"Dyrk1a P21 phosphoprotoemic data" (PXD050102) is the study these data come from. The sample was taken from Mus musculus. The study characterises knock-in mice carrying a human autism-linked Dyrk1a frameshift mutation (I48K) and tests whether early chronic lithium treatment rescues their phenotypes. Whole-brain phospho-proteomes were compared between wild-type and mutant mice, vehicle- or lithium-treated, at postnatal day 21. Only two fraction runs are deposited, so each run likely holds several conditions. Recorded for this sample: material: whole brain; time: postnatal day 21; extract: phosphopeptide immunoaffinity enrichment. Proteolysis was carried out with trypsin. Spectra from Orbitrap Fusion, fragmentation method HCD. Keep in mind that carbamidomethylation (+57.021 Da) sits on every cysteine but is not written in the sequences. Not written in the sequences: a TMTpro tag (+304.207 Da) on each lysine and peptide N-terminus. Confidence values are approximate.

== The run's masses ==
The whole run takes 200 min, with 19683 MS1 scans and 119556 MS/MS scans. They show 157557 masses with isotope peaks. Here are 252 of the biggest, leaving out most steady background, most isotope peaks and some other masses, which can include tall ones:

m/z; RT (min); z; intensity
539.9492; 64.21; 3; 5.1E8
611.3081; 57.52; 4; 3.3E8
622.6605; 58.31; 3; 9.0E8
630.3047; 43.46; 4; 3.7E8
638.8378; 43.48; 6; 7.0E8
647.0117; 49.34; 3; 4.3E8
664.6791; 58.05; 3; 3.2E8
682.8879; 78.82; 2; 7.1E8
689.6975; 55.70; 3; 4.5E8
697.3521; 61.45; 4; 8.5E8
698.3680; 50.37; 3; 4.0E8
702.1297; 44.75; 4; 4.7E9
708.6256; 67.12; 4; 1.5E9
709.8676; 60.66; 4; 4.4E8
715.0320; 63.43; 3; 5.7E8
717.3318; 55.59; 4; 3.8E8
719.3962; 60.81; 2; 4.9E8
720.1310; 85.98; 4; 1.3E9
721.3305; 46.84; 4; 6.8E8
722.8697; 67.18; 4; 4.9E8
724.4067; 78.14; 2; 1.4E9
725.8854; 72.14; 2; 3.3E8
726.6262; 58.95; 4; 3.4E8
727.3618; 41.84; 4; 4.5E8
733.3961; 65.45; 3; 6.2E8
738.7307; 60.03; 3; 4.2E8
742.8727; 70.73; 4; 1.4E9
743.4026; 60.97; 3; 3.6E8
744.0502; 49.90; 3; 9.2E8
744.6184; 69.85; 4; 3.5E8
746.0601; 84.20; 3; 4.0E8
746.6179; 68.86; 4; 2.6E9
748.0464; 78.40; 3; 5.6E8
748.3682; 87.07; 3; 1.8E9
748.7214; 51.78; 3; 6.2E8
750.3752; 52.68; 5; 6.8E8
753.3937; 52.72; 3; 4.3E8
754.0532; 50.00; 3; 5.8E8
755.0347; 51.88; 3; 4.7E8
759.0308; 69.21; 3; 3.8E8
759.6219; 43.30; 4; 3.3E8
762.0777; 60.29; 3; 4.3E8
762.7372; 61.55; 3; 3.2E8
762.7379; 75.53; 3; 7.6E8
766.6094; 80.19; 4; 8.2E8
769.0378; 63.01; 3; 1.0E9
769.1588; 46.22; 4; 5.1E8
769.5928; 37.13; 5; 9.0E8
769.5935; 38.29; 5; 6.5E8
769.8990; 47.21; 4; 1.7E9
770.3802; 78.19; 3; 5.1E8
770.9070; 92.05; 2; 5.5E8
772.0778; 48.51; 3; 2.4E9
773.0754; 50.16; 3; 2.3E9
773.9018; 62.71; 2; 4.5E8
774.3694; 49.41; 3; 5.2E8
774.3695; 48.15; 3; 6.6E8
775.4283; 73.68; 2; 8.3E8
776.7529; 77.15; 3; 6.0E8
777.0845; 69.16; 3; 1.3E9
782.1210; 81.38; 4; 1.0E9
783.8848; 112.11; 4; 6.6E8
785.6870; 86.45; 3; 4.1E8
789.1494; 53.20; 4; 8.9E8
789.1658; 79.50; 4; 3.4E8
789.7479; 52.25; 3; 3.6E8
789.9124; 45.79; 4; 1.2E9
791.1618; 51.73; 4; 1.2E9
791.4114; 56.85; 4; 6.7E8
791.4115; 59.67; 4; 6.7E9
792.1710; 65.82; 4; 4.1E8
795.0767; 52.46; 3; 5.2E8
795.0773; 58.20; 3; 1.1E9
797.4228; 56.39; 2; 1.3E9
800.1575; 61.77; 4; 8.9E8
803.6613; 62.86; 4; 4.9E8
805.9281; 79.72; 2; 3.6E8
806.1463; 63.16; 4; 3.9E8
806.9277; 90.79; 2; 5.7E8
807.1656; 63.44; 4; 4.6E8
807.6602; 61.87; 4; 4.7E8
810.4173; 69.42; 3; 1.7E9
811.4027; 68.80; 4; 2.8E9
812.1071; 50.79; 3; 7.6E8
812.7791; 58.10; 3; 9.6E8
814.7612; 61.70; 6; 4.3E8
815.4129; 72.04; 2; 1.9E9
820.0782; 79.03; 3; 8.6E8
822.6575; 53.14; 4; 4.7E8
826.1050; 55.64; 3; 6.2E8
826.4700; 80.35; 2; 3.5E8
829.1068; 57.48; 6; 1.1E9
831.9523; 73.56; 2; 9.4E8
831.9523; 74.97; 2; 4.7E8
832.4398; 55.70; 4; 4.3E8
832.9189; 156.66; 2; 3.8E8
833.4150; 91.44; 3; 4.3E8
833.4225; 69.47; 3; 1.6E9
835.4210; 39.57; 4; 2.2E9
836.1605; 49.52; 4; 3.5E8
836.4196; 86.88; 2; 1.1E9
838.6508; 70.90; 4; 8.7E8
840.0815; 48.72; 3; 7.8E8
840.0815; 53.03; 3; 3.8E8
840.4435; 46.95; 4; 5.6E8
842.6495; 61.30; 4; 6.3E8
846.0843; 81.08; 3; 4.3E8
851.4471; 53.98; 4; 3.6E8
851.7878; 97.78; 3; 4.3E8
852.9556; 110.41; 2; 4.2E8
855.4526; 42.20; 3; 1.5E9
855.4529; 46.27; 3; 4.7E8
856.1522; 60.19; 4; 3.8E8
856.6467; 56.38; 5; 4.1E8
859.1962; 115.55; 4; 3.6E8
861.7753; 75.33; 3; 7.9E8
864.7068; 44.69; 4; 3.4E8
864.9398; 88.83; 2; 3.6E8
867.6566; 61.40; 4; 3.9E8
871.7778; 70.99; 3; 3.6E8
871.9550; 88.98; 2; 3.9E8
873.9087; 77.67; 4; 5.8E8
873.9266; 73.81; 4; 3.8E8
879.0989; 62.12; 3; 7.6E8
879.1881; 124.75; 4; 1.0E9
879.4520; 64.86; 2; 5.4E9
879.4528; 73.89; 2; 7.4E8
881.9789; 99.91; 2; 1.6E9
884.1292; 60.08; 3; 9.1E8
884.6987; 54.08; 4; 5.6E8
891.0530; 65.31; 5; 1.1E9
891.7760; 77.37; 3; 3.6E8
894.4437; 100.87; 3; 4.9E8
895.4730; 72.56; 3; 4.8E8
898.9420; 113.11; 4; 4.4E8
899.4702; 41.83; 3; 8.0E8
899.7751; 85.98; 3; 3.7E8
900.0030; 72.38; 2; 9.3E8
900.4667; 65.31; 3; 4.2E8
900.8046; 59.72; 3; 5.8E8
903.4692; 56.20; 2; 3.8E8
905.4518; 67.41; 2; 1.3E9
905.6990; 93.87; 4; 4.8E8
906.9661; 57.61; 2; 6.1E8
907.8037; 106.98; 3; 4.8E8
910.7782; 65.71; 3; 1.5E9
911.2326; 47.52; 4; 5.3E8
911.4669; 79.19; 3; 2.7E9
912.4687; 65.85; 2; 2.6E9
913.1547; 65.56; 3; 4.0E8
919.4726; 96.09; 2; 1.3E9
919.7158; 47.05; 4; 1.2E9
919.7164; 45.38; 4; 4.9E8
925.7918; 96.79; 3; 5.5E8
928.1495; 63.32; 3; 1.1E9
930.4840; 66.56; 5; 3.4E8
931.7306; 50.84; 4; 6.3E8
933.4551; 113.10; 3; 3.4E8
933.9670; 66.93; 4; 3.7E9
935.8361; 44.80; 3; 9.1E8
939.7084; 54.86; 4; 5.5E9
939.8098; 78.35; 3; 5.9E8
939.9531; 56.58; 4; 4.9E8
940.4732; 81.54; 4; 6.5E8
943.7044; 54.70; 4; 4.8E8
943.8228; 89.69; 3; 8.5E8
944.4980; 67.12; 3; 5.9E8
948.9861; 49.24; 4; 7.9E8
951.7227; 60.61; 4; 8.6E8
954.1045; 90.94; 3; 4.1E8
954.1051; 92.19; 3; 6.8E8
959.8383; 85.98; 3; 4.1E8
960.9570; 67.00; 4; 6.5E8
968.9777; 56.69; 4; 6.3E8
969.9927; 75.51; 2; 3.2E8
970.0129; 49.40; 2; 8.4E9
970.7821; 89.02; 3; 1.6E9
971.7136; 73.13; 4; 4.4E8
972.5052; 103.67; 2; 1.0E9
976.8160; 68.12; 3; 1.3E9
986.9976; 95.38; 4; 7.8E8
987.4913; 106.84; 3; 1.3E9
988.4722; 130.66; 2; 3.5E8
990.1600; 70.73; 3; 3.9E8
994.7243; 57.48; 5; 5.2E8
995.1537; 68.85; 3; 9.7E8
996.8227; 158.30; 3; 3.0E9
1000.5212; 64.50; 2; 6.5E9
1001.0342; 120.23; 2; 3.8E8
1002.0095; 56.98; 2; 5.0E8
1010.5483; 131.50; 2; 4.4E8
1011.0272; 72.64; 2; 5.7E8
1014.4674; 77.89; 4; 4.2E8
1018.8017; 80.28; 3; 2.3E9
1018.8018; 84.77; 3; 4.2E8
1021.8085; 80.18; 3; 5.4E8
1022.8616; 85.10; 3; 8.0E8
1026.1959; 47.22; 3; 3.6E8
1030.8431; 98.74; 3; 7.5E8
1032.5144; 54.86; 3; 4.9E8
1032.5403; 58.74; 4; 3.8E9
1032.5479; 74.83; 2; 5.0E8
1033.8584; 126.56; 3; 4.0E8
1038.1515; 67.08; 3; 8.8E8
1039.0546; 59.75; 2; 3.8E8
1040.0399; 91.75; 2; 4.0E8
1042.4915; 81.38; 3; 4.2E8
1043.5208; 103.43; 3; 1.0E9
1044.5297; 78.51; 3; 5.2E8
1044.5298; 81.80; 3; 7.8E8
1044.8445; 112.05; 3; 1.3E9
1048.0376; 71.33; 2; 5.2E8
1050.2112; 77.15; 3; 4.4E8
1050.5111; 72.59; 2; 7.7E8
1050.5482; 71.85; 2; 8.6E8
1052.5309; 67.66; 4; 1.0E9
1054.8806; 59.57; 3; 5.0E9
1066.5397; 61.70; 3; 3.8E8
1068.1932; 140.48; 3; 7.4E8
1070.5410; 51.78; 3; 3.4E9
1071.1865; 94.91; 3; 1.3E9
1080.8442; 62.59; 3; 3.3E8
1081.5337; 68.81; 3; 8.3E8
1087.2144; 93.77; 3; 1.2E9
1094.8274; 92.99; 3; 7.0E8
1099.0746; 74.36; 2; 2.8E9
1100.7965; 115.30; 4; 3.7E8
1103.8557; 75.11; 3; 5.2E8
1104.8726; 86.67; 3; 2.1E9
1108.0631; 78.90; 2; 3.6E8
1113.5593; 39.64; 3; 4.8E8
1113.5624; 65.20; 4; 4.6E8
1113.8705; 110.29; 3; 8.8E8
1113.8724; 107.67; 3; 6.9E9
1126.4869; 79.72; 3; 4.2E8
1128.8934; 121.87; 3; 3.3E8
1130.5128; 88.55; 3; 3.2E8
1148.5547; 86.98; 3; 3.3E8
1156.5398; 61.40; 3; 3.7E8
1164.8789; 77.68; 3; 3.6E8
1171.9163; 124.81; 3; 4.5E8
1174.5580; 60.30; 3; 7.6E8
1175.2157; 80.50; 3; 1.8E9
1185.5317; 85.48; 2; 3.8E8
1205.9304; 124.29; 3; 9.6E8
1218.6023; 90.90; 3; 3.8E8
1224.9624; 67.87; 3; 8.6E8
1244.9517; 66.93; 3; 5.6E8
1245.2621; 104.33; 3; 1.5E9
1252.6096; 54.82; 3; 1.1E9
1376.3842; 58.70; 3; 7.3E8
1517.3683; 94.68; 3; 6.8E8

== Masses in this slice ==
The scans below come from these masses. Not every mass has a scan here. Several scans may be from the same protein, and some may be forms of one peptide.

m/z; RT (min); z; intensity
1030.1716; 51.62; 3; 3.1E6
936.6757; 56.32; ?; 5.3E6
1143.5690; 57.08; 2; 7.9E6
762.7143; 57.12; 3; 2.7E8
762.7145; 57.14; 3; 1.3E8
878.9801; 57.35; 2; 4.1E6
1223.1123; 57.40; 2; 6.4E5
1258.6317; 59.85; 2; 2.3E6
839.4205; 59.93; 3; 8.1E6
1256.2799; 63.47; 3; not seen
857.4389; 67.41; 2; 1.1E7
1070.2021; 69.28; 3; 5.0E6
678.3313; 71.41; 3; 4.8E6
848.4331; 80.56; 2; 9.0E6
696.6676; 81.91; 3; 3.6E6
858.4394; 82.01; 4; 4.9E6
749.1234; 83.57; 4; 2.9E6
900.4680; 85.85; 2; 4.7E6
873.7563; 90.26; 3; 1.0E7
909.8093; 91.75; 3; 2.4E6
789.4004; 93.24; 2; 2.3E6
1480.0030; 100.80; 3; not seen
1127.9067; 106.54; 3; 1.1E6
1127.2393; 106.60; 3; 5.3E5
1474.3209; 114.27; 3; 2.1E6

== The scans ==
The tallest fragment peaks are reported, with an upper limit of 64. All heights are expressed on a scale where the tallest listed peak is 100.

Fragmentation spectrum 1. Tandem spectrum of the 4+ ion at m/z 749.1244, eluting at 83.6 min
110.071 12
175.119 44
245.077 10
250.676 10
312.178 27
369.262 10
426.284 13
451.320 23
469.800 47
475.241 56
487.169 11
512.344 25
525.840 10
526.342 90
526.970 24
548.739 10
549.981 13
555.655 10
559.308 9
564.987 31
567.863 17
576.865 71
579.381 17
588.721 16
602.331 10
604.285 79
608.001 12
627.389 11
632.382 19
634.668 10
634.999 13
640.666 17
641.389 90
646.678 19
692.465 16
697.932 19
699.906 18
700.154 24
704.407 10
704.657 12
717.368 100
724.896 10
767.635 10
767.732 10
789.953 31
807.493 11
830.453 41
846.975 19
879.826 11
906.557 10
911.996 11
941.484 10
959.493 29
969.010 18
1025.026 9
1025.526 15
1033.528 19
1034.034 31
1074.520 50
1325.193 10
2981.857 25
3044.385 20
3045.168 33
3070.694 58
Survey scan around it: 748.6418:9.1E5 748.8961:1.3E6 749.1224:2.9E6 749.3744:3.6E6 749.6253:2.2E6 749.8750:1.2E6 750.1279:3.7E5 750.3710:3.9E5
Candidate peptides:
- KNSITEIS(ph)DNEDELLEYHR: secure, 98%
Protein: Pleckstrin homology-like domain family B member 1 (Phldb1, Q6PDH0)
Ion assignments:
ion	m/z
Imm-H	110.071
y(1)	175.119
int(ED)	245.077
y(2)	312.178
b(1)(2+)	369.262
b(2)(2+)	426.284
b(3)(2+)	469.800
y(3)	475.241
b(4)(2+)	526.342
b(5)-H2O(2+)	567.863
b(5)(2+)	576.865
y(4)	604.285
b(6)-H2O(2+)	632.382
b(6)(2+)	641.389
b(7)(2+)	697.932
y(5)	717.368
b(9)-H3PO4(2+)	789.953
y(6)	830.453
b(10)-H3PO4(2+)	846.975
y(7)-H2O	941.484
y(7)	959.493
b(12)-H3PO4(2+)	969.010
b(13)-H3PO4(2+)	1033.528
b(13)-H3PO4(2+) isotope	1034.034
y(8)	1074.520

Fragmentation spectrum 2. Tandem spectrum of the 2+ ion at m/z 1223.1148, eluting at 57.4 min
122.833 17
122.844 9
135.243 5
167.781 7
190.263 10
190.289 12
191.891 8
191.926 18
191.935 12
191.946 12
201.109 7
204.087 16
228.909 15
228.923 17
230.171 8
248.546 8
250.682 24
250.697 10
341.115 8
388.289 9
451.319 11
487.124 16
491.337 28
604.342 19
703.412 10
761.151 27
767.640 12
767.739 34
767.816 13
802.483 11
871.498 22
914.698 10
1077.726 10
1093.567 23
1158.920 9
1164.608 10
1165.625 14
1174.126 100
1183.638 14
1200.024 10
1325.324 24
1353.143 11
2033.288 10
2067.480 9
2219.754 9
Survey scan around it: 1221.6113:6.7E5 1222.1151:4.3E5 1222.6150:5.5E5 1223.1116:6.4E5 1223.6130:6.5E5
Candidate peptides:
- NGQVVS(ph)PQSAPACAENK: probable, 85%
- NGQVVSPQS(ph)APACAENK: outside chance, 5%
The peaks do not settle the modification site.
Protein: a variant or close relative of Sodium-driven chloride bicarbonate exchanger (Slc4a10, Q5DTL9)
Ion assignments, taking the likeliest candidate:
ion	m/z
y(1)	451.319
b(3)	604.342
b(4)	703.412
b(5)	802.483
b(6)-H3PO4	871.498
y(7)	1093.567
y(8)	1164.608
parent-H3PO4(2+)	1174.126
b(9)-H3PO4	1183.638

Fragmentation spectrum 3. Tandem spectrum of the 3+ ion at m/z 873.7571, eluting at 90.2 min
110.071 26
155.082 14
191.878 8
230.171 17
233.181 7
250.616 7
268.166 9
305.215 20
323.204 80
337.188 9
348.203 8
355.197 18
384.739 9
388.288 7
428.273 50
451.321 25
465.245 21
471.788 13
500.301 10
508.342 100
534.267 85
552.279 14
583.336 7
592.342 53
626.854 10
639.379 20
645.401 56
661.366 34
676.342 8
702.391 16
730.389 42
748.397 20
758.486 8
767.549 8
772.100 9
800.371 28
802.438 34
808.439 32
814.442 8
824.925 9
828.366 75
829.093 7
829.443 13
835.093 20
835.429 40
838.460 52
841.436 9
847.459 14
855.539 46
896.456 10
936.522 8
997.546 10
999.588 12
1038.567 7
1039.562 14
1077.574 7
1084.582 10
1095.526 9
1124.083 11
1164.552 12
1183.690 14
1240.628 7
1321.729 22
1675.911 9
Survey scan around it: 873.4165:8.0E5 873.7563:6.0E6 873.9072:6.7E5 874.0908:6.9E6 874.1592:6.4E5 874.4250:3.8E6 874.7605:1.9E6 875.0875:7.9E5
Candidate peptides:
- CS(ph)PVPGLSSS(ph)PSGSPLHGK: probable, 95%
Protein: BCAS3 microtubule associated cell migration factor (Bcas3, Q8CCN5)
Ion assignments:
ion	m/z
Imm-H	110.071
int(PG)	155.082
int(PGL)	268.166
whole tag	305.215
y(3)(2+)	323.204
int(PLH)	348.203
int(PGLS)	355.197
y(5)(2+)	428.273
y(1)	451.321
b(1)	465.245
y(6)(2+)	471.788
y(7)(2+)	500.301
y(2)	508.342
b(2)-H3PO4	534.267
y(9)-H2O(2+)	583.336
y(9)(2+)	592.342
y(10)-H3PO4(2+)	626.854
y(3)	645.401
b(4)-H3PO4	730.389
y(4)	758.486
a(4)	800.371
b(4)	828.366
y(15)-H3PO4(2+)	847.459
y(5)	855.539
y(15)(2+)	896.456
b(7)-H3PO4	997.546
y(7)	999.588
b(8)-H3PO4	1084.582
b(7)	1095.526
b(8)-H2O	1164.552

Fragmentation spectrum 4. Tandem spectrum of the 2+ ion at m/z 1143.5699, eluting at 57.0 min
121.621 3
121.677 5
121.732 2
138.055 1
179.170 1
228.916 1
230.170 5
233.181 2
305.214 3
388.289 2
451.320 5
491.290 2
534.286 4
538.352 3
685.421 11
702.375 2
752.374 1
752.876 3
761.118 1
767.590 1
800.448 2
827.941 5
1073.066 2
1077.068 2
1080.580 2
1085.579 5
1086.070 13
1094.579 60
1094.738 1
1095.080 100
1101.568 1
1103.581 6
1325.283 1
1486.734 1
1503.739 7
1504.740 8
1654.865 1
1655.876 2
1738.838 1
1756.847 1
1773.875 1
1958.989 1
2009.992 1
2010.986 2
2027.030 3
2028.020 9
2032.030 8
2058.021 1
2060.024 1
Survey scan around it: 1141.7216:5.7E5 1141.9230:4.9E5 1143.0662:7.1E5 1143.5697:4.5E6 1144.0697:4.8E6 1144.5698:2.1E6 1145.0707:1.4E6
Candidate peptides:
- NDVS(ph)RENSTVDFSK: probable, 90%
- NDVSRENS(ph)TVDFSK: outside chance, 5%
The peaks do not settle the modification site.
Protein: Sodium-driven chloride bicarbonate exchanger (Slc4a10, Q5DTL9)
Ion assignments, taking the likeliest candidate:
ion	m/z
whole tag	305.214
y(1)	451.320
b(2)	534.286
y(2)	538.352
y(3)	685.421
b(4)-H3PO4	702.375
b(11)-H3PO4(2+)	752.374
y(4)	800.448
y(12)-H3PO4(2+)	827.941
parent-H3PO4(2+)	1094.579
parent-H3PO4(2+) isotope	1095.080
b(7)-H3PO4	1101.568
b(11)-H3PO4	1503.739
b(11)-H3PO4 isotope	1504.740
y(12)-H3PO4	1654.865
y(12)-H3PO4 isotope	1655.876

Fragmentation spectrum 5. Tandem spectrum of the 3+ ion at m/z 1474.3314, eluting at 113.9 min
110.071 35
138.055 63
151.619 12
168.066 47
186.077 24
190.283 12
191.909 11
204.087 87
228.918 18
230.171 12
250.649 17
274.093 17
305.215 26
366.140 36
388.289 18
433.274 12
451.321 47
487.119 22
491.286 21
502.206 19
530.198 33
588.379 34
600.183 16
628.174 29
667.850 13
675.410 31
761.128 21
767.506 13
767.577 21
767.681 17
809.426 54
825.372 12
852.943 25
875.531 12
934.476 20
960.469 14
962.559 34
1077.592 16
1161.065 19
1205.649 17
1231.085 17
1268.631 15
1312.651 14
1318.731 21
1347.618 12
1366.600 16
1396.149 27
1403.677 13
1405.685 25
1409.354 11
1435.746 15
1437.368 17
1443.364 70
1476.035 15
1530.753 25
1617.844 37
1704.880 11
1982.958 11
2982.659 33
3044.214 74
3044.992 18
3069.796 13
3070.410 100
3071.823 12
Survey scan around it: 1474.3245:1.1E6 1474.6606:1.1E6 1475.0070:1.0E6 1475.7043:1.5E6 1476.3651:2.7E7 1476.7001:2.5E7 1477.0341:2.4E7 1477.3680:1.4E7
Candidate peptides:
- SCSGEVT(ph)MLCSAGAGDKPEEDPVSSEES(ph)TGFK: outside chance, 20%
- SCSGEVT(ph)MLCSAGAGDKPEEDPVSSEEST(ph)GFK: outside chance, 15%
- SCSGEVT(ph)MLCSAGAGDKPEEDPVSS(ph)EESTGFK: outside chance, 5%
The peaks do not settle the modification site.
Protein: PWWP domain-containing DNA repair factor 3A (Pwwp3a, Q6DID5), if the peptide is right
Ion assignments, taking the likeliest candidate:
ion	m/z
whole tag	305.215
y(1)	451.321
b(5)	825.372

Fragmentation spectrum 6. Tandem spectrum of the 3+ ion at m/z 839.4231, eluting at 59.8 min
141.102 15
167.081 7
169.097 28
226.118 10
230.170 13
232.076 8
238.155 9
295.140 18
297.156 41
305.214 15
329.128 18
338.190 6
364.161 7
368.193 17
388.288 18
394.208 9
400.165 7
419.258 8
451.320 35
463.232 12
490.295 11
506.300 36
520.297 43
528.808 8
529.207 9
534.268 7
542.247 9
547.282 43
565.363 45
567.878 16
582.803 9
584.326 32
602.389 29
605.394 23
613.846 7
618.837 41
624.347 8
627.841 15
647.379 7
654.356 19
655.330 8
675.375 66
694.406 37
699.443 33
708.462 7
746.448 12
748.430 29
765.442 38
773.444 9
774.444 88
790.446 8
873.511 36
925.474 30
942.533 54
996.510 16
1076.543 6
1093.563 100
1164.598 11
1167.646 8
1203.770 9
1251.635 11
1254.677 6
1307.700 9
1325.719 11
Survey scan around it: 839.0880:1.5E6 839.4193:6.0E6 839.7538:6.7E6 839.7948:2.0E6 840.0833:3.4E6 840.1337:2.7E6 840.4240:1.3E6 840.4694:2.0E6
Candidate peptides:
- NAGQVVS(ph)PQSAPACAENK: secure, 99%
Protein: Sodium-driven chloride bicarbonate exchanger (Slc4a10, Q5DTL9)
Ion assignments:
ion	m/z
int(AP-CO)	141.102
int(AP)	169.097
int(PQ)	226.118
int(AC)	232.076
whole tag	305.214
int(PAC)	329.128
int(APAC)	400.165
b(1)	419.258
y(1)	451.320
b(2)	490.295
int(PACAE)	529.207
y(7)(2+)	547.282
y(2)	565.363
y(8)(2+)	582.803
a(4)	647.379
b(4)	675.375
y(3)	694.406
a(5)	746.448
y(4)	765.442
b(5)	774.444
b(6)	873.511
y(5)	925.474
b(7)-H3PO4	942.533
y(6)	996.510
y(7)-NH3	1076.543
y(7)	1093.563
y(8)	1164.598
b(9)-H3PO4	1167.646
y(9)	1251.635
b(10)-H3PO4	1254.677
b(11)-H3PO4	1325.719

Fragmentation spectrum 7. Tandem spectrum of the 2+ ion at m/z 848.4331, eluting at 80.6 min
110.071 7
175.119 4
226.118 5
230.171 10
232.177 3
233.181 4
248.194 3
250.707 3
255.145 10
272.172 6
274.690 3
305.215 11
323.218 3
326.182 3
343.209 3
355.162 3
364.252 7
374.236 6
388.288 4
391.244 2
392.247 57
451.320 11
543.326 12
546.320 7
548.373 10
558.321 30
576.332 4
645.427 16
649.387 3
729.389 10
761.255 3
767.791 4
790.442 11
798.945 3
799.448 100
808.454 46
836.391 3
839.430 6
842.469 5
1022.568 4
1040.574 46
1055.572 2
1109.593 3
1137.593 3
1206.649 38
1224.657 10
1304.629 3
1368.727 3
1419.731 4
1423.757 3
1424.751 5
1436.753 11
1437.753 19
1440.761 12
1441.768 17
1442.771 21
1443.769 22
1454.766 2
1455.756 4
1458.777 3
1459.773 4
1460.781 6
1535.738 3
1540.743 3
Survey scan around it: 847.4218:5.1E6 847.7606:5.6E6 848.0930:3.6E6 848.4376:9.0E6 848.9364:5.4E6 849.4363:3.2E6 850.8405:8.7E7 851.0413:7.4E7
Candidate peptides:
- SPS(ph)PTLGESLAPR: secure, 98%
Protein: Pleckstrin homology-like domain family B member 1 (Phldb1, Q6PDH0)
Ion assignments:
ion	m/z
y(1)	175.119
y(2)-NH3	255.145
y(2)	272.172
whole tag	305.215
y(3)-NH3	326.182
y(3)	343.209
a(1)	364.252
b(1)	392.247
y(5)	543.326
b(3)-H3PO4	558.321
y(7)	729.389
parent-H3PO4(2+)	799.448
b(5)-H2O	836.391
parent-H2O(2+)	839.430
y(8)	842.469
y(10)-H2O	1022.568
y(10)	1040.574
b(8)-H3PO4	1055.572
y(11)-H3PO4	1109.593
y(12)-H3PO4	1206.649
y(12)	1304.629

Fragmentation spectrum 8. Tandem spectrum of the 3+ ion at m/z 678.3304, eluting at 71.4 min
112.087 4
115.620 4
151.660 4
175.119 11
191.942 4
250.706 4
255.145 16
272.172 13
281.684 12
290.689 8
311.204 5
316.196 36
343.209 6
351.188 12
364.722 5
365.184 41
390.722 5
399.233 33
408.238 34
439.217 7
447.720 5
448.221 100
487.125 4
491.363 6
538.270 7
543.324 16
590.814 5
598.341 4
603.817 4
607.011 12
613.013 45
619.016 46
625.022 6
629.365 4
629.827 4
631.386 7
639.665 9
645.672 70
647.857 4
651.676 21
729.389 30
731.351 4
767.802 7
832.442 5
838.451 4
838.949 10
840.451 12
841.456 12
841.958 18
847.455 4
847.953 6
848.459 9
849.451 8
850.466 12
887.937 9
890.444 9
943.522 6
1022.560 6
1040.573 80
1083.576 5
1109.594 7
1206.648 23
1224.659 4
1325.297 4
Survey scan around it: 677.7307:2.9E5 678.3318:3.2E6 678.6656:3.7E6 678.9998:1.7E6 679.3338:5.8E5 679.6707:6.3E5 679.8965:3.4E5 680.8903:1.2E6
Compared with scan 7, the neutral mass is about 337.12 Da heavier. Shared peaks include scan 7's y(1), y(2), y(3), y(5), y(7) and y(10).
Candidate peptides:
- TRS(ph)PS(ph)PTLGESLAPR: secure, 99%
Protein: Pleckstrin homology-like domain family B member 1 (Phldb1, Q6PDH0)
Ion assignments:
ion	m/z
Imm-R-NH3	112.087
y(1)	175.119
y(2)-NH3	255.145
y(2)	272.172
b(2)(2+)	281.684
b(3)-H3PO4(2+)	316.196
y(3)	343.209
b(4)-H3PO4(2+)	364.722
b(3)(2+)	365.184
b(5)-H3PO4(2+)	448.221
y(5)	543.324
b(8)-H3PO4(2+)	603.817
b(3)-H3PO4	631.386
parent-H3PO4(3+)	645.672
y(7)	729.389
y(9)	943.522
y(10)-H2O	1022.560
y(10)	1040.573
y(11)-H3PO4	1109.594
y(12)-H3PO4	1206.648

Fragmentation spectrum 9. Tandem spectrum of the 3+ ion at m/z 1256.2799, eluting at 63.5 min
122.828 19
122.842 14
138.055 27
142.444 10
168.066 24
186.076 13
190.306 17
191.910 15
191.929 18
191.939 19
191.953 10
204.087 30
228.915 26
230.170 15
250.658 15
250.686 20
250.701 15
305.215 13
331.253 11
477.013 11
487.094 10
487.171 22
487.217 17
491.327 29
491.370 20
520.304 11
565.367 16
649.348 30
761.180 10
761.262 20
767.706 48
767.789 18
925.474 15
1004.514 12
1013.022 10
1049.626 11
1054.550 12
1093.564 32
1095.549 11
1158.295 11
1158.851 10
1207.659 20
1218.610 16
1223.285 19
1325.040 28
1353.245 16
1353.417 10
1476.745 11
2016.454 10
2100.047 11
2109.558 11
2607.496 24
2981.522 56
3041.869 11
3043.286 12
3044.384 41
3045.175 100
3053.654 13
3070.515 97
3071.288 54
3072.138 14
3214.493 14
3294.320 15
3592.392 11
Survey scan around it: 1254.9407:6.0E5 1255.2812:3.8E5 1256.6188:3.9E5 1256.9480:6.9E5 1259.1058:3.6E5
Candidate peptides:
- QSEPNS(ph)MDKN(deam)GQVVSPQSAPACAENK: outside chance, 35%
- QSEPNS(ph)MDKNGQVVSPQSAPACAENK via the M+1 peak: outside chance, 10%
- QSEPNSMDKNGQVVS(ph)PQSAPACAENK via the M+1 peak: outside chance, 5%
Protein: a variant or close relative of Sodium-driven chloride bicarbonate exchanger (Slc4a10, Q5DTL9), if the peptide is right
Ion assignments, taking the likeliest candidate:
ion	m/z
whole tag	305.215
b(2)	520.304
y(2)	565.367
b(3)	649.348
y(5)	925.474
y(7)	1093.564
y(11)	1476.745

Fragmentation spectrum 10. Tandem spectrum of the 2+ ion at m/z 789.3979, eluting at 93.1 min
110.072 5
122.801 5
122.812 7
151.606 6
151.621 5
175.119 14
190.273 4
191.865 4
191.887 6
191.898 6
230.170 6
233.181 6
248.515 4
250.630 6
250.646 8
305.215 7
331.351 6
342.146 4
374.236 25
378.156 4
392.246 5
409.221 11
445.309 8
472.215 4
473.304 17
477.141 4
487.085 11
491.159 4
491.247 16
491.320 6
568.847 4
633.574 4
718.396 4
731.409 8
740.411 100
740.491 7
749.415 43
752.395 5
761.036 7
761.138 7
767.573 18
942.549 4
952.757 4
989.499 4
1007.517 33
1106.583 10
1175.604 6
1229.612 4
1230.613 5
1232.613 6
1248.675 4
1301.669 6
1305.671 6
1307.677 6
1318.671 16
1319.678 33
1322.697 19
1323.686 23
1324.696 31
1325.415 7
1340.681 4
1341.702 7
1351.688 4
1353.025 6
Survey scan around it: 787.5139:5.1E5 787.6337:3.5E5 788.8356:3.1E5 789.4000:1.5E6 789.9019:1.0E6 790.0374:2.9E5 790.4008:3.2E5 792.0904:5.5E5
Candidate peptides:
- S(ph)VPGTTLESFR: secure, 99%
Protein: Rho guanine nucleotide exchange factor 28 (Arhgef28, P97433)
Ion assignments:
ion	m/z
y(1)	175.119
whole tag	305.215
y(3)	409.221
b(1)	472.215
b(2)-H3PO4	473.304
parent-H3PO4(2+)	740.411
y(6)	752.395
y(9)-H2O	989.499
y(9)	1007.517
y(10)	1106.583

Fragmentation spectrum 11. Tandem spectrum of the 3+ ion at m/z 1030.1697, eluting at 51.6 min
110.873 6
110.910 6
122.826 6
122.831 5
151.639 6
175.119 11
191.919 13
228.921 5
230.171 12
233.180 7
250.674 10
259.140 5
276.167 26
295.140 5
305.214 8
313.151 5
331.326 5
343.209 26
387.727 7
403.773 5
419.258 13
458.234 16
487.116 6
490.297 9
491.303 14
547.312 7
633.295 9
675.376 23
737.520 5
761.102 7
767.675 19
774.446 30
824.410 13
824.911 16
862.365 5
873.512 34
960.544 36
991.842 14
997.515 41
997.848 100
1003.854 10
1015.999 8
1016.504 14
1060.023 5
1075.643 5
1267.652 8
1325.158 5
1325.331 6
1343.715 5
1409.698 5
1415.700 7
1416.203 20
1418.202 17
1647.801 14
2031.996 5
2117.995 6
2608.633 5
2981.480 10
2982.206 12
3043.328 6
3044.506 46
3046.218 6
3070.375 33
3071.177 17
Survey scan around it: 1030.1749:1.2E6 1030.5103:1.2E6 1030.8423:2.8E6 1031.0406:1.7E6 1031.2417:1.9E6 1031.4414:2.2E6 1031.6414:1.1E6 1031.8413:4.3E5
Relative to scan 6, this peptide measures about 572.24 Da heavier. The peaks in common include that scan's b(1), b(2), b(4), b(5) and b(6).
Candidate peptides:
- NAGQVVSPQSAPACAENKN(deam)DVS(ph)R: favoured, 80%
- NAGQVVSPQSAPACAEN(deam)KNDVS(ph)R: outside chance, 10%
Protein: Sodium-driven chloride bicarbonate exchanger (Slc4a10, Q5DTL9)
Ion assignments, taking the likeliest candidate:
ion	m/z
y(1)	175.119
int(SPQ-H2O)	295.140
whole tag	305.214
int(SPQ)	313.151
y(3)-H3PO4	343.209
b(1)	419.258
y(4)-H3PO4	458.234
b(2)	490.297
b(3)	547.312
b(4)	675.376
b(5)	774.446
y(12)-H3PO4(2+)	824.410
y(12)-H3PO4(2+) isotope	824.911
b(6)	873.512
b(7)	960.544
parent-H3PO4(3+)	997.515
parent-H3PO4(3+) isotope	997.848
y(16)-H3PO4(2+)	1015.999
y(16)-H3PO4(2+) isotope	1016.504
b(11)	1343.715
y(12)-H3PO4	1647.801

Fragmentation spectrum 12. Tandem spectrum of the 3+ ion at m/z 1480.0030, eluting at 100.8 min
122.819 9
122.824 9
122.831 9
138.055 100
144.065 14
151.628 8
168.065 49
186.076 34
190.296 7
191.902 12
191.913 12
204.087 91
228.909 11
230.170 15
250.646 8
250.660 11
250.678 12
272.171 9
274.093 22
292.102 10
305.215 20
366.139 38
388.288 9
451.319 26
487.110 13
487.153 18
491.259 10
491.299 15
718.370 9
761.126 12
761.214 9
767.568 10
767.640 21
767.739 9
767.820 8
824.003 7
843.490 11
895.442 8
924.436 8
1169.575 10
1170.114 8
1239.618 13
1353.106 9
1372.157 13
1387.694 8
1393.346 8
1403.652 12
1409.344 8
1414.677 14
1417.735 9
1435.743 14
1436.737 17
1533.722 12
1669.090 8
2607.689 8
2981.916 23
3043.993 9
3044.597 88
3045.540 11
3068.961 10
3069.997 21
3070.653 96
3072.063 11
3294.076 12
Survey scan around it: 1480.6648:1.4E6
Candidate peptides:
- SCSGEVTM(ox)LCSAGAGDKPEEDPVS(ph)S(ph)EESTGFK via the M+1 peak: uncertain, 45%
Protein: PWWP domain-containing DNA repair factor 3A (Pwwp3a, Q6DID5), if the peptide is right
Ion assignments:
ion	m/z
whole tag	305.215
y(1)	451.319
y(10)(2+)	767.820
y(5)	843.490
b(6)	924.436
b(21)(2+)	1403.652
y(11)-H3PO4	1533.722

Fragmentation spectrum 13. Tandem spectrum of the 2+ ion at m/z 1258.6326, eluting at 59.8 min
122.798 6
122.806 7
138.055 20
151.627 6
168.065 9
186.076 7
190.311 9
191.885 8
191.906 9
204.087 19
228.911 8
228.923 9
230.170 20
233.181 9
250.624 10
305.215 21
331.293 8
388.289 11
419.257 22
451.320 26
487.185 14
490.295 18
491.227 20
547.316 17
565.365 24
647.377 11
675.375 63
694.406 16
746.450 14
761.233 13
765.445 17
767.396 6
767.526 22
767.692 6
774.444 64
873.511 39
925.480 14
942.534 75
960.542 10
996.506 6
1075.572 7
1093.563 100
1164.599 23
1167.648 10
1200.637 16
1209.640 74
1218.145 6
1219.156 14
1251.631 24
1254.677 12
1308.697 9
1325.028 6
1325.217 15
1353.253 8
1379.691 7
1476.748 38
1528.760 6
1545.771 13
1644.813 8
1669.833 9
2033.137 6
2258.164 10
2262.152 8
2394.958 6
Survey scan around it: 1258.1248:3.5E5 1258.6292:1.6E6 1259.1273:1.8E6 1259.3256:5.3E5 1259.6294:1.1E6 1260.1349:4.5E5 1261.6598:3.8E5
Same neutral mass as scan 6, in a different charge state and at about the same time. Recurring here: scan 6's y(2), y(3), y(4), y(5), y(6), y(7), y(8) and y(9).
Candidate peptides:
- NAGQVVS(ph)PQSAPACAENK: secure, 99%
Protein: Sodium-driven chloride bicarbonate exchanger (Slc4a10, Q5DTL9)
Ion assignments:
ion	m/z
whole tag	305.215
b(1)	419.257
y(1)	451.320
b(2)	490.295
b(3)	547.316
y(2)	565.365
a(4)	647.377
b(4)	675.375
y(3)	694.406
a(5)	746.450
y(4)	765.445
b(5)	774.444
b(6)	873.511
y(5)	925.480
b(7)-H3PO4	942.534
y(6)	996.506
y(7)	1093.563
y(8)	1164.599
b(9)-H3PO4	1167.648
parent-H3PO4(2+)	1209.640
y(9)	1251.631
b(10)-H3PO4	1254.677
y(10)	1379.691
y(11)	1476.748
y(12)-H3PO4	1545.771

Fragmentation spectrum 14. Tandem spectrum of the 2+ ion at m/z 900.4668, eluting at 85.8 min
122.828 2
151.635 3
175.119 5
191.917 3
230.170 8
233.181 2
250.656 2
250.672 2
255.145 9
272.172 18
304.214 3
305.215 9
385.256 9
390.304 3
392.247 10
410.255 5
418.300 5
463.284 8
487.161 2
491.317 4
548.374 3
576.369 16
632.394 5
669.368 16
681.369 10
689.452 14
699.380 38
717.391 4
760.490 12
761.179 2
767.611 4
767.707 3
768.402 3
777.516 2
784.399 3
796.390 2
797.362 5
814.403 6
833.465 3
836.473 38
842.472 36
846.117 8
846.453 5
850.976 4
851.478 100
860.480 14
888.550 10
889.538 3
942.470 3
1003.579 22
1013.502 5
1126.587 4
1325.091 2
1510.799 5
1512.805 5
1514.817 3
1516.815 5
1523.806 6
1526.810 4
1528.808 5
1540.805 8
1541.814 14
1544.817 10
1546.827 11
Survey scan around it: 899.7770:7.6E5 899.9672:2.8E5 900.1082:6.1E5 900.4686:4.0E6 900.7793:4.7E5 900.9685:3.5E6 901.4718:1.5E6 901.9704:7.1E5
Candidate peptides:
- SALLAQN(deam)GT(ph)SSLPR: probable, 90%
Protein: Pleckstrin homology-like domain family B member 1 (Phldb1, Q6PDH0)
Ion assignments:
ion	m/z
y(1)	175.119
y(2)-NH3	255.145
y(2)	272.172
whole tag	305.215
y(3)	385.256
b(1)	392.247
b(2)	463.284
a(3)	548.374
b(3)	576.369
b(4)	689.452
y(7)-H3PO4	699.380
b(5)	760.490
y(7)	797.362
y(8)-H3PO4	814.403
parent-H3PO4(2+)	851.478
b(6)	888.550
y(9)-H3PO4	942.470
b(7)	1003.579
y(10)-H3PO4	1013.502
y(11)-H3PO4	1126.587

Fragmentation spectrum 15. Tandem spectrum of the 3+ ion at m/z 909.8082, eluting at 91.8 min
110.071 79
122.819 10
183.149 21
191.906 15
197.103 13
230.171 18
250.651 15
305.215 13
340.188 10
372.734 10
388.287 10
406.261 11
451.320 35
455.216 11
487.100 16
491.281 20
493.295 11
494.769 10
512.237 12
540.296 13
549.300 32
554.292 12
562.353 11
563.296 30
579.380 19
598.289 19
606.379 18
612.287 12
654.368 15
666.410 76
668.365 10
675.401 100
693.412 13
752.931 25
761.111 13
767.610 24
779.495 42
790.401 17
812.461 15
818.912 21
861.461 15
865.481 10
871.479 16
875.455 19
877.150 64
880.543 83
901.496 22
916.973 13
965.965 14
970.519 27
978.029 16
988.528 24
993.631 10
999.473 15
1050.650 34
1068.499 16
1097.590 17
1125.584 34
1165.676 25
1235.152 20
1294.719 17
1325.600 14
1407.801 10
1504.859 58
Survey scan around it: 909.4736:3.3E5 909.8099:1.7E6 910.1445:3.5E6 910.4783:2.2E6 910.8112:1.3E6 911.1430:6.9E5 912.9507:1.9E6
Candidate peptides:
- TSLS(ph)PESHPIEDGITLSQK: secure, 99%
Protein: PWWP domain-containing DNA repair factor 3A (Pwwp3a, Q6DID5)
Ion assignments:
ion	m/z
Imm-H	110.071
whole tag	305.215
int(PIE)	340.188
b(1)	406.261
y(1)	451.320
int(PIED)	455.216
b(2)	493.295
int(PIEDG)	512.237
y(2)-NH3	562.353
b(8)-H3PO4(2+)	563.296
y(2)	579.380
b(3)	606.379
b(8)(2+)	612.287
y(3)	666.410
b(10)-H3PO4(2+)	668.365
b(4)-H3PO4	675.401
y(11)(2+)	752.931
y(4)	779.495
b(12)-H3PO4(2+)	790.401
y(12)-H2O(2+)	812.461
b(13)-H3PO4(2+)	818.912
b(14)-H3PO4(2+)	875.455
parent-H3PO4(3+)	877.150
y(5)	880.543
b(6)-H3PO4	901.496
b(15)-H2O(2+)	965.965
y(15)(2+)	978.029
b(7)-H3PO4	988.528
y(6)	993.631
b(6)	999.473
y(7)	1050.650
b(7)-H2O	1068.499
b(8)-H3PO4	1125.584
y(8)	1165.676
y(9)	1294.719
y(10)	1407.801
y(11)	1504.859

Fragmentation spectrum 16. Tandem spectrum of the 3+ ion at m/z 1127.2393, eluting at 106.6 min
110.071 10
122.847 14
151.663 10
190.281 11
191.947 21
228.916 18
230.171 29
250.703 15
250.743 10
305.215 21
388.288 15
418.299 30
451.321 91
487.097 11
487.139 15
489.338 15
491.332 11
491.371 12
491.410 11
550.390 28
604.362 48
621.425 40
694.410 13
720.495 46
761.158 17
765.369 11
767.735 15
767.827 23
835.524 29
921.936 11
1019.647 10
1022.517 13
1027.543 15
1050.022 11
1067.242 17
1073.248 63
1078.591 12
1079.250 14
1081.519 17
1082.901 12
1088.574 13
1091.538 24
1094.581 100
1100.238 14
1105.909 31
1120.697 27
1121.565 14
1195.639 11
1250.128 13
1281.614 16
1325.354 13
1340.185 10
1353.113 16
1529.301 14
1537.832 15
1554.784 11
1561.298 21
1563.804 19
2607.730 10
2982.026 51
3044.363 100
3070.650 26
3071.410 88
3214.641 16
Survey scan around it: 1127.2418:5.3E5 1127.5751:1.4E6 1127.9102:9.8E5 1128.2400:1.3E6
Candidate peptides:
- LADAM(ox)AES(ph)PSRDVVGSGTDTALDVAVK: probable, 90%
- LADAM(ox)AESPS(ph)RDVVGSGTDTALDVAVK: outside chance, 5%
The peaks do not settle the modification site.
Protein: a variant or close relative of BCAS3 microtubule associated cell migration factor (Bcas3, Q8CCN5)
Ion assignments, taking the likeliest candidate:
ion	m/z
whole tag	305.215
b(1)	418.299
y(1)	451.321
b(2)	489.338
y(2)	550.390
b(3)	604.362
y(3)	621.425
y(4)	720.495
y(5)	835.524
b(14)(2+)	921.936
y(7)	1019.647
b(7)	1022.517
b(19)-H3PO4(2+)	1081.519
b(8)-H3PO4	1091.538
parent-H3PO4(3+)	1094.581
parent-CH4SO(3+)	1105.909
y(8)	1120.697
parent-NH3(3+)	1121.565
b(23)-H3PO4(2+)	1281.614
y(13)	1537.832

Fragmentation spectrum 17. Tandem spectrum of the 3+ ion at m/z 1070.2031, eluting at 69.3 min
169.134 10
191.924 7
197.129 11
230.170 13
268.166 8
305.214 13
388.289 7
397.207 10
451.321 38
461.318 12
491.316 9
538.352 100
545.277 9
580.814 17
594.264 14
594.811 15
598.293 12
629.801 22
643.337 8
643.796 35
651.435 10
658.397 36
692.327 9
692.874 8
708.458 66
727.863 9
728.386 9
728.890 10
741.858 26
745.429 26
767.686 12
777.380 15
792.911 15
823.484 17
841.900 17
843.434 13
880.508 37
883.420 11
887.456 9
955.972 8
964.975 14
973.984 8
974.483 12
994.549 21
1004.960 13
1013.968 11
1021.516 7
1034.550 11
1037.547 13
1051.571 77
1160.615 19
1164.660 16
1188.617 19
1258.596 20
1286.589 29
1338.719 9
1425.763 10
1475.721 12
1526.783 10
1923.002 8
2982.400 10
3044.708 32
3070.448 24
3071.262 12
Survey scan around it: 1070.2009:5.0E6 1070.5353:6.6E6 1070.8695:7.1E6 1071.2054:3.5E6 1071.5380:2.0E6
Candidate peptides:
- RQSS(ph)PSCVPVAETSSSIGNGDGISK: uncertain, 60%
- RQS(ph)SPSCVPVAETSSSIGNGDGISK: outside chance, 25%
- RQSSPS(ph)CVPVAETSSSIGNGDGISK: outside chance, 15%
The peaks do not settle the modification site.
Protein: Mitogen-activated protein kinase kinase kinase kinase 5 (Map4k5, Q8BPM2)
Ion assignments, taking the likeliest candidate:
ion	m/z
int(VP-CO)	169.134
int(VP)	197.129
int(PVA)	268.166
whole tag	305.214
int(PVAE)	397.207
y(1)	451.321
b(1)	461.318
y(2)	538.352
b(7)-H3PO4(2+)	545.277
b(7)(2+)	594.264
b(8)-H3PO4(2+)	594.811
b(9)-H3PO4(2+)	643.337
b(8)(2+)	643.796
y(3)	651.435
b(3)-H2O	658.397
b(9)(2+)	692.327
b(10)-H3PO4(2+)	692.874
y(4)	708.458
b(11)-H3PO4(2+)	728.386
b(11)-H3PO4(2+) isotope	728.890
b(10)(2+)	741.858
b(4)-H3PO4	745.429
b(11)(2+)	777.380
b(12)-H3PO4(2+)	792.911
y(5)	823.484
b(12)(2+)	841.900
b(13)-H3PO4(2+)	843.434
y(6)	880.508
b(13)-H2O(2+)	883.420
b(16)-H3PO4(2+)	973.984
b(16)-H3PO4(2+) isotope	974.483
y(7)	994.549
b(16)-H2O(2+)	1013.968
y(8)-NH3	1034.550
parent-H3PO4(3+)	1037.547
y(8)	1051.571
y(9)	1164.660
b(8)-H3PO4	1188.617
a(8)	1258.596
b(8)	1286.589
y(11)	1338.719
y(12)	1425.763
y(17)	1923.002

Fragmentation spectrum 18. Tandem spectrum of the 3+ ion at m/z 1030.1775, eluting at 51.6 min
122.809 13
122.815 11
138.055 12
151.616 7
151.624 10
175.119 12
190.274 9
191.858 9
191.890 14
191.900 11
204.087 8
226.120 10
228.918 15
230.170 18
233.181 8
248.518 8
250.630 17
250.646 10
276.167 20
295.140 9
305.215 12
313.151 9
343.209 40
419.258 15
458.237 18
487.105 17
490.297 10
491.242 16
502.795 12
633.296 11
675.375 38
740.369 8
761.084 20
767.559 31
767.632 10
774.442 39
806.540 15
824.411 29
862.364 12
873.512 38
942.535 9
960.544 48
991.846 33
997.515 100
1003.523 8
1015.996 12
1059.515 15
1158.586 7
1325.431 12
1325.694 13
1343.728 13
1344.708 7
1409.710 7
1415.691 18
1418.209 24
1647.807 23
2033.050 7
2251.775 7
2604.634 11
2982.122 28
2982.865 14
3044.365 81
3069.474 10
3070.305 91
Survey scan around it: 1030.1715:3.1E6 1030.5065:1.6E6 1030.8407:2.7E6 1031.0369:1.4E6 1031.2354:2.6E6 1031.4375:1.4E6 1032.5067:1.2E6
Relative to scan 13, this peptide measures about 572.26 Da heavier. Recurring here: that scan's b(1), b(2), b(4), b(5) and b(6).
Candidate peptides:
- NAGQVVSPQSAPACAEN(deam)KNDVS(ph)R: favoured, 65%
- NAGQVVSPQSAPACAENKN(deam)DVS(ph)R: outside chance, 20%
Protein: Sodium-driven chloride bicarbonate exchanger (Slc4a10, Q5DTL9)
Ion assignments, taking the likeliest candidate:
ion	m/z
y(1)	175.119
int(PQ)	226.120
int(SPQ-H2O)	295.140
whole tag	305.215
int(SPQ)	313.151
y(3)-H3PO4	343.209
b(1)	419.258
y(4)-H3PO4	458.237
b(2)	490.297
y(6)-H3PO4(2+)	502.795
b(4)	675.375
y(10)-H3PO4(2+)	740.369
b(5)	774.442
y(12)-H3PO4(2+)	824.411
b(6)	873.512
b(7)-H2O	942.535
b(7)	960.544
parent-H3PO4(3+)	997.515
y(16)-H3PO4(2+)	1015.996
y(17)-H3PO4(2+)	1059.515
y(19)-H3PO4(2+)	1158.586
b(11)	1343.728
y(12)-H3PO4	1647.807

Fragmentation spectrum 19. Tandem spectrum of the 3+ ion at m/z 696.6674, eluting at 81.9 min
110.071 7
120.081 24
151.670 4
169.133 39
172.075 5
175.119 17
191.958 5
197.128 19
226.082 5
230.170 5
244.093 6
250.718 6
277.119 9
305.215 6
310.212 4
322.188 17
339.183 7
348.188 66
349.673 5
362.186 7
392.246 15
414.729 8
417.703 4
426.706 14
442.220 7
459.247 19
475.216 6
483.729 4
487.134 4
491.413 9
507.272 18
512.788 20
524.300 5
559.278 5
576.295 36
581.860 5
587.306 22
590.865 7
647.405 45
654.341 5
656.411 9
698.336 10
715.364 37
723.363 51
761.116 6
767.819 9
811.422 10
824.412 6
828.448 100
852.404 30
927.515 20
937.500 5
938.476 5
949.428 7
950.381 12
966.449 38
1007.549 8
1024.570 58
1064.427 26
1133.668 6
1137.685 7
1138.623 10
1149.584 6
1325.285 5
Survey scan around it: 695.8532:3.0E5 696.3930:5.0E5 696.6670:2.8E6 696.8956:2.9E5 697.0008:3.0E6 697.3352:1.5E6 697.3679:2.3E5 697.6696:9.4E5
Candidate peptides:
- SDS(ph)FENPVLQQHFR: secure, 99%
Protein: X-ray repair cross-complementing protein 6 (Xrcc6, P23475)
Ion assignments:
ion	m/z
Imm-H	110.071
Imm-F	120.081
int(PV-CO)	169.133
y(1)	175.119
int(PV)	197.128
int(EN-H2O)	226.082
int(EN)	244.093
int(FE)	277.119
whole tag	305.215
int(PVL)	310.212
y(2)	322.188
y(5)-NH3(2+)	349.673
b(1)	392.246
y(6)(2+)	414.729
y(3)-NH3	442.220
y(3)	459.247
b(2)	507.272
y(8)(2+)	512.788
b(3)-H3PO4	576.295
y(4)	587.306
y(5)-NH3	698.336
y(5)	715.364
b(4)-H3PO4	723.363
y(6)-NH3	811.422
y(6)	828.448
b(5)-H3PO4	852.404
y(7)	927.515
b(5)	950.381
b(6)-H3PO4	966.449
y(8)-NH3	1007.549
y(8)	1024.570
b(6)	1064.427
y(9)	1138.623

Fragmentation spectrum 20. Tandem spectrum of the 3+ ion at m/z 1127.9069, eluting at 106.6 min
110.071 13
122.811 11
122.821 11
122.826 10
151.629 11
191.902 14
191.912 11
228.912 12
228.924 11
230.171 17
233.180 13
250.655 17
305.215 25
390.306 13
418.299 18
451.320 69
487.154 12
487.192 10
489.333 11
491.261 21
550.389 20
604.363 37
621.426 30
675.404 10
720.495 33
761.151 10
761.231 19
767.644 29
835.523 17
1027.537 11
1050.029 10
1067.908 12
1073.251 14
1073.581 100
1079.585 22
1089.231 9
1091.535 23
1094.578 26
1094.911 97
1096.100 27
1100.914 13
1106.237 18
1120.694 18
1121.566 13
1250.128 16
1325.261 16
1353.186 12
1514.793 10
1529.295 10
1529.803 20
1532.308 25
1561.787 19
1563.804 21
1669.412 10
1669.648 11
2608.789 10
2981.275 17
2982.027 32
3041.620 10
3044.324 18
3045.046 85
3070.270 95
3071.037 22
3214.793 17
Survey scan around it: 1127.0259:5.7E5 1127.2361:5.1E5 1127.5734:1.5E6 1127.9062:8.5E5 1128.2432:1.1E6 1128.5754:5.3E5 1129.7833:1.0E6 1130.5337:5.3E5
Candidate peptides:
- LADAM(ox)AES(ph)PSRDVVGSGTDTALDVAVK via the M+2 peak: probable, 90%
Protein: a variant or close relative of BCAS3 microtubule associated cell migration factor (Bcas3, Q8CCN5)
Ion assignments:
ion	m/z
whole tag	305.215
a(1)	390.306
b(1)	418.299
y(1)	451.320
b(2)	489.333
y(2)	550.389
b(3)	604.363
y(3)	621.426
b(4)	675.404
y(4)	720.495
y(5)	835.523
b(8)-H3PO4	1091.535
parent-H3PO4(3+)	1094.578
parent-H3PO4(3+) isotope	1094.911
y(19)(2+)	1096.100
y(8)	1120.694
parent-NH3(3+)	1121.566

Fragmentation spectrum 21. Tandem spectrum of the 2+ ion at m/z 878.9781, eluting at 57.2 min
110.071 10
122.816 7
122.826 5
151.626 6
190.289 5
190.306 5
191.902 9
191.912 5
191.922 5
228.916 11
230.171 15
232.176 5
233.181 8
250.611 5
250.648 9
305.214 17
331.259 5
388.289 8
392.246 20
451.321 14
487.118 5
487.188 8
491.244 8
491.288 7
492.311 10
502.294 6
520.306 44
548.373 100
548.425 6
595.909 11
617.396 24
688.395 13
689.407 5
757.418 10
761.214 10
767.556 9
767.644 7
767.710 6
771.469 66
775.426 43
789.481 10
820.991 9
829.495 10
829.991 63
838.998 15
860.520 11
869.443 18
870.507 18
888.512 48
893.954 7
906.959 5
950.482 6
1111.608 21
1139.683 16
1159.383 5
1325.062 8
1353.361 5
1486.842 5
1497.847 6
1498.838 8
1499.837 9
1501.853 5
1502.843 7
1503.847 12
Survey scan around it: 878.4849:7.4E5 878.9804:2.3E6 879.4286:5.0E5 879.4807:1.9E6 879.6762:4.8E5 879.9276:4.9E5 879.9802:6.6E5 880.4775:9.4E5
Candidate peptides:
- SQPASIPGS(ph)PK: secure, 99%
Protein: Pleckstrin homology-like domain family B member 1 (Phldb1, Q6PDH0)
Ion assignments:
ion	m/z
whole tag	305.214
b(1)	392.246
y(1)	451.321
a(2)	492.311
b(2)-H2O	502.294
b(2)	520.306
y(2)	548.373
y(3)-H3PO4	617.396
b(4)	688.395
b(5)-H2O	757.418
y(5)-H3PO4	771.469
b(5)	775.426
parent-H3PO4(2+)	829.991
a(6)	860.520
y(5)	869.443
b(6)-H2O	870.507
b(6)	888.512
b(9)-H3PO4	1111.608
y(9)-H3PO4	1139.683

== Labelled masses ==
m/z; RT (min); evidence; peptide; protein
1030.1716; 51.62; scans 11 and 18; NAGQVVSPQSAPACAENKN(deam)DVS(ph)R (uncertain); Slc4a10
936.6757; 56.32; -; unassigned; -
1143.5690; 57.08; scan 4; NDVS(ph)RENSTVDFSK (site uncertain); Slc4a10
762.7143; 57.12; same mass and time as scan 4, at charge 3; NDVS(ph)RENSTVDFSK (site uncertain); Slc4a10
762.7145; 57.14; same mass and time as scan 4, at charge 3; NDVS(ph)RENSTVDFSK (site uncertain); Slc4a10
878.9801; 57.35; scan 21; SQPASIPGS(ph)PK; Phldb1
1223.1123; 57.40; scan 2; NGQVVS(ph)PQSAPACAENK (site uncertain); a variant or close relative of Slc4a10
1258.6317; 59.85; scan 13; NAGQVVS(ph)PQSAPACAENK; Slc4a10
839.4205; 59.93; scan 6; NAGQVVS(ph)PQSAPACAENK; Slc4a10
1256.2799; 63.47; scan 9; QSEPNS(ph)MDKN(deam)GQVVSPQSAPACAENK (only a guess); a variant or close relative of Slc4a10, if the peptide is right
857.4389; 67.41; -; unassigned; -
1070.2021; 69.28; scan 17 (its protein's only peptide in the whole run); RQSS(ph)PSCVPVAETSSSIGNGDGISK (site uncertain); Map4k5 (rests on one peptide)
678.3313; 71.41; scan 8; TRS(ph)PS(ph)PTLGESLAPR; Phldb1
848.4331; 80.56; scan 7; SPS(ph)PTLGESLAPR; Phldb1
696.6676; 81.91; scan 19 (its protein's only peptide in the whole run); SDS(ph)FENPVLQQHFR; Xrcc6 (rests on one peptide)
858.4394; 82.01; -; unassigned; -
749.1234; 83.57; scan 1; KNSITEIS(ph)DNEDELLEYHR; Phldb1
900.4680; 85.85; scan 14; SALLAQN(deam)GT(ph)SSLPR; Phldb1
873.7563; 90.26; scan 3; CS(ph)PVPGLSSS(ph)PSGSPLHGK; Bcas3
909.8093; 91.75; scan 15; TSLS(ph)PESHPIEDGITLSQK; Pwwp3a
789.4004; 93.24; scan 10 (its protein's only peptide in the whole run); S(ph)VPGTTLESFR; Arhgef28 (rests on one peptide)
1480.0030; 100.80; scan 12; SCSGEVTM(ox)LCSAGAGDKPEEDPVS(ph)S(ph)EESTGFK via the M+1 peak (only a guess); Pwwp3a, if the peptide is right
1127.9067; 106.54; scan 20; LADAM(ox)AES(ph)PSRDVVGSGTDTALDVAVK via the M+2 peak; a variant or close relative of Bcas3
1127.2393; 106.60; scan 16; LADAM(ox)AES(ph)PSRDVVGSGTDTALDVAVK (site uncertain); a variant or close relative of Bcas3
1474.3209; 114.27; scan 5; SCSGEVT(ph)MLCSAGAGDKPEEDPVSSEES(ph)TGFK (only a guess); Pwwp3a, if the peptide is right

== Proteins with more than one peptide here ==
- Scans 1, 7, 8, 14 and 21: 5 peptides of Pleckstrin homology-like domain family B member 1 (Phldb1, Q6PDH0). These scans cover residues 374-384, 518-532, 578-596 and 1012-1025 of its 1371 residues.
- Scans 2, 4, 6, 11, 13 and 18: 4 peptides of Sodium-driven chloride bicarbonate exchanger (Slc4a10, Q5DTL9) or of its close relatives. Scan 9 may belong here too.
- Scans 3, 16 and 20: 2 peptides of BCAS3 microtubule associated cell migration factor (Bcas3, Q8CCN5) or of its close relatives.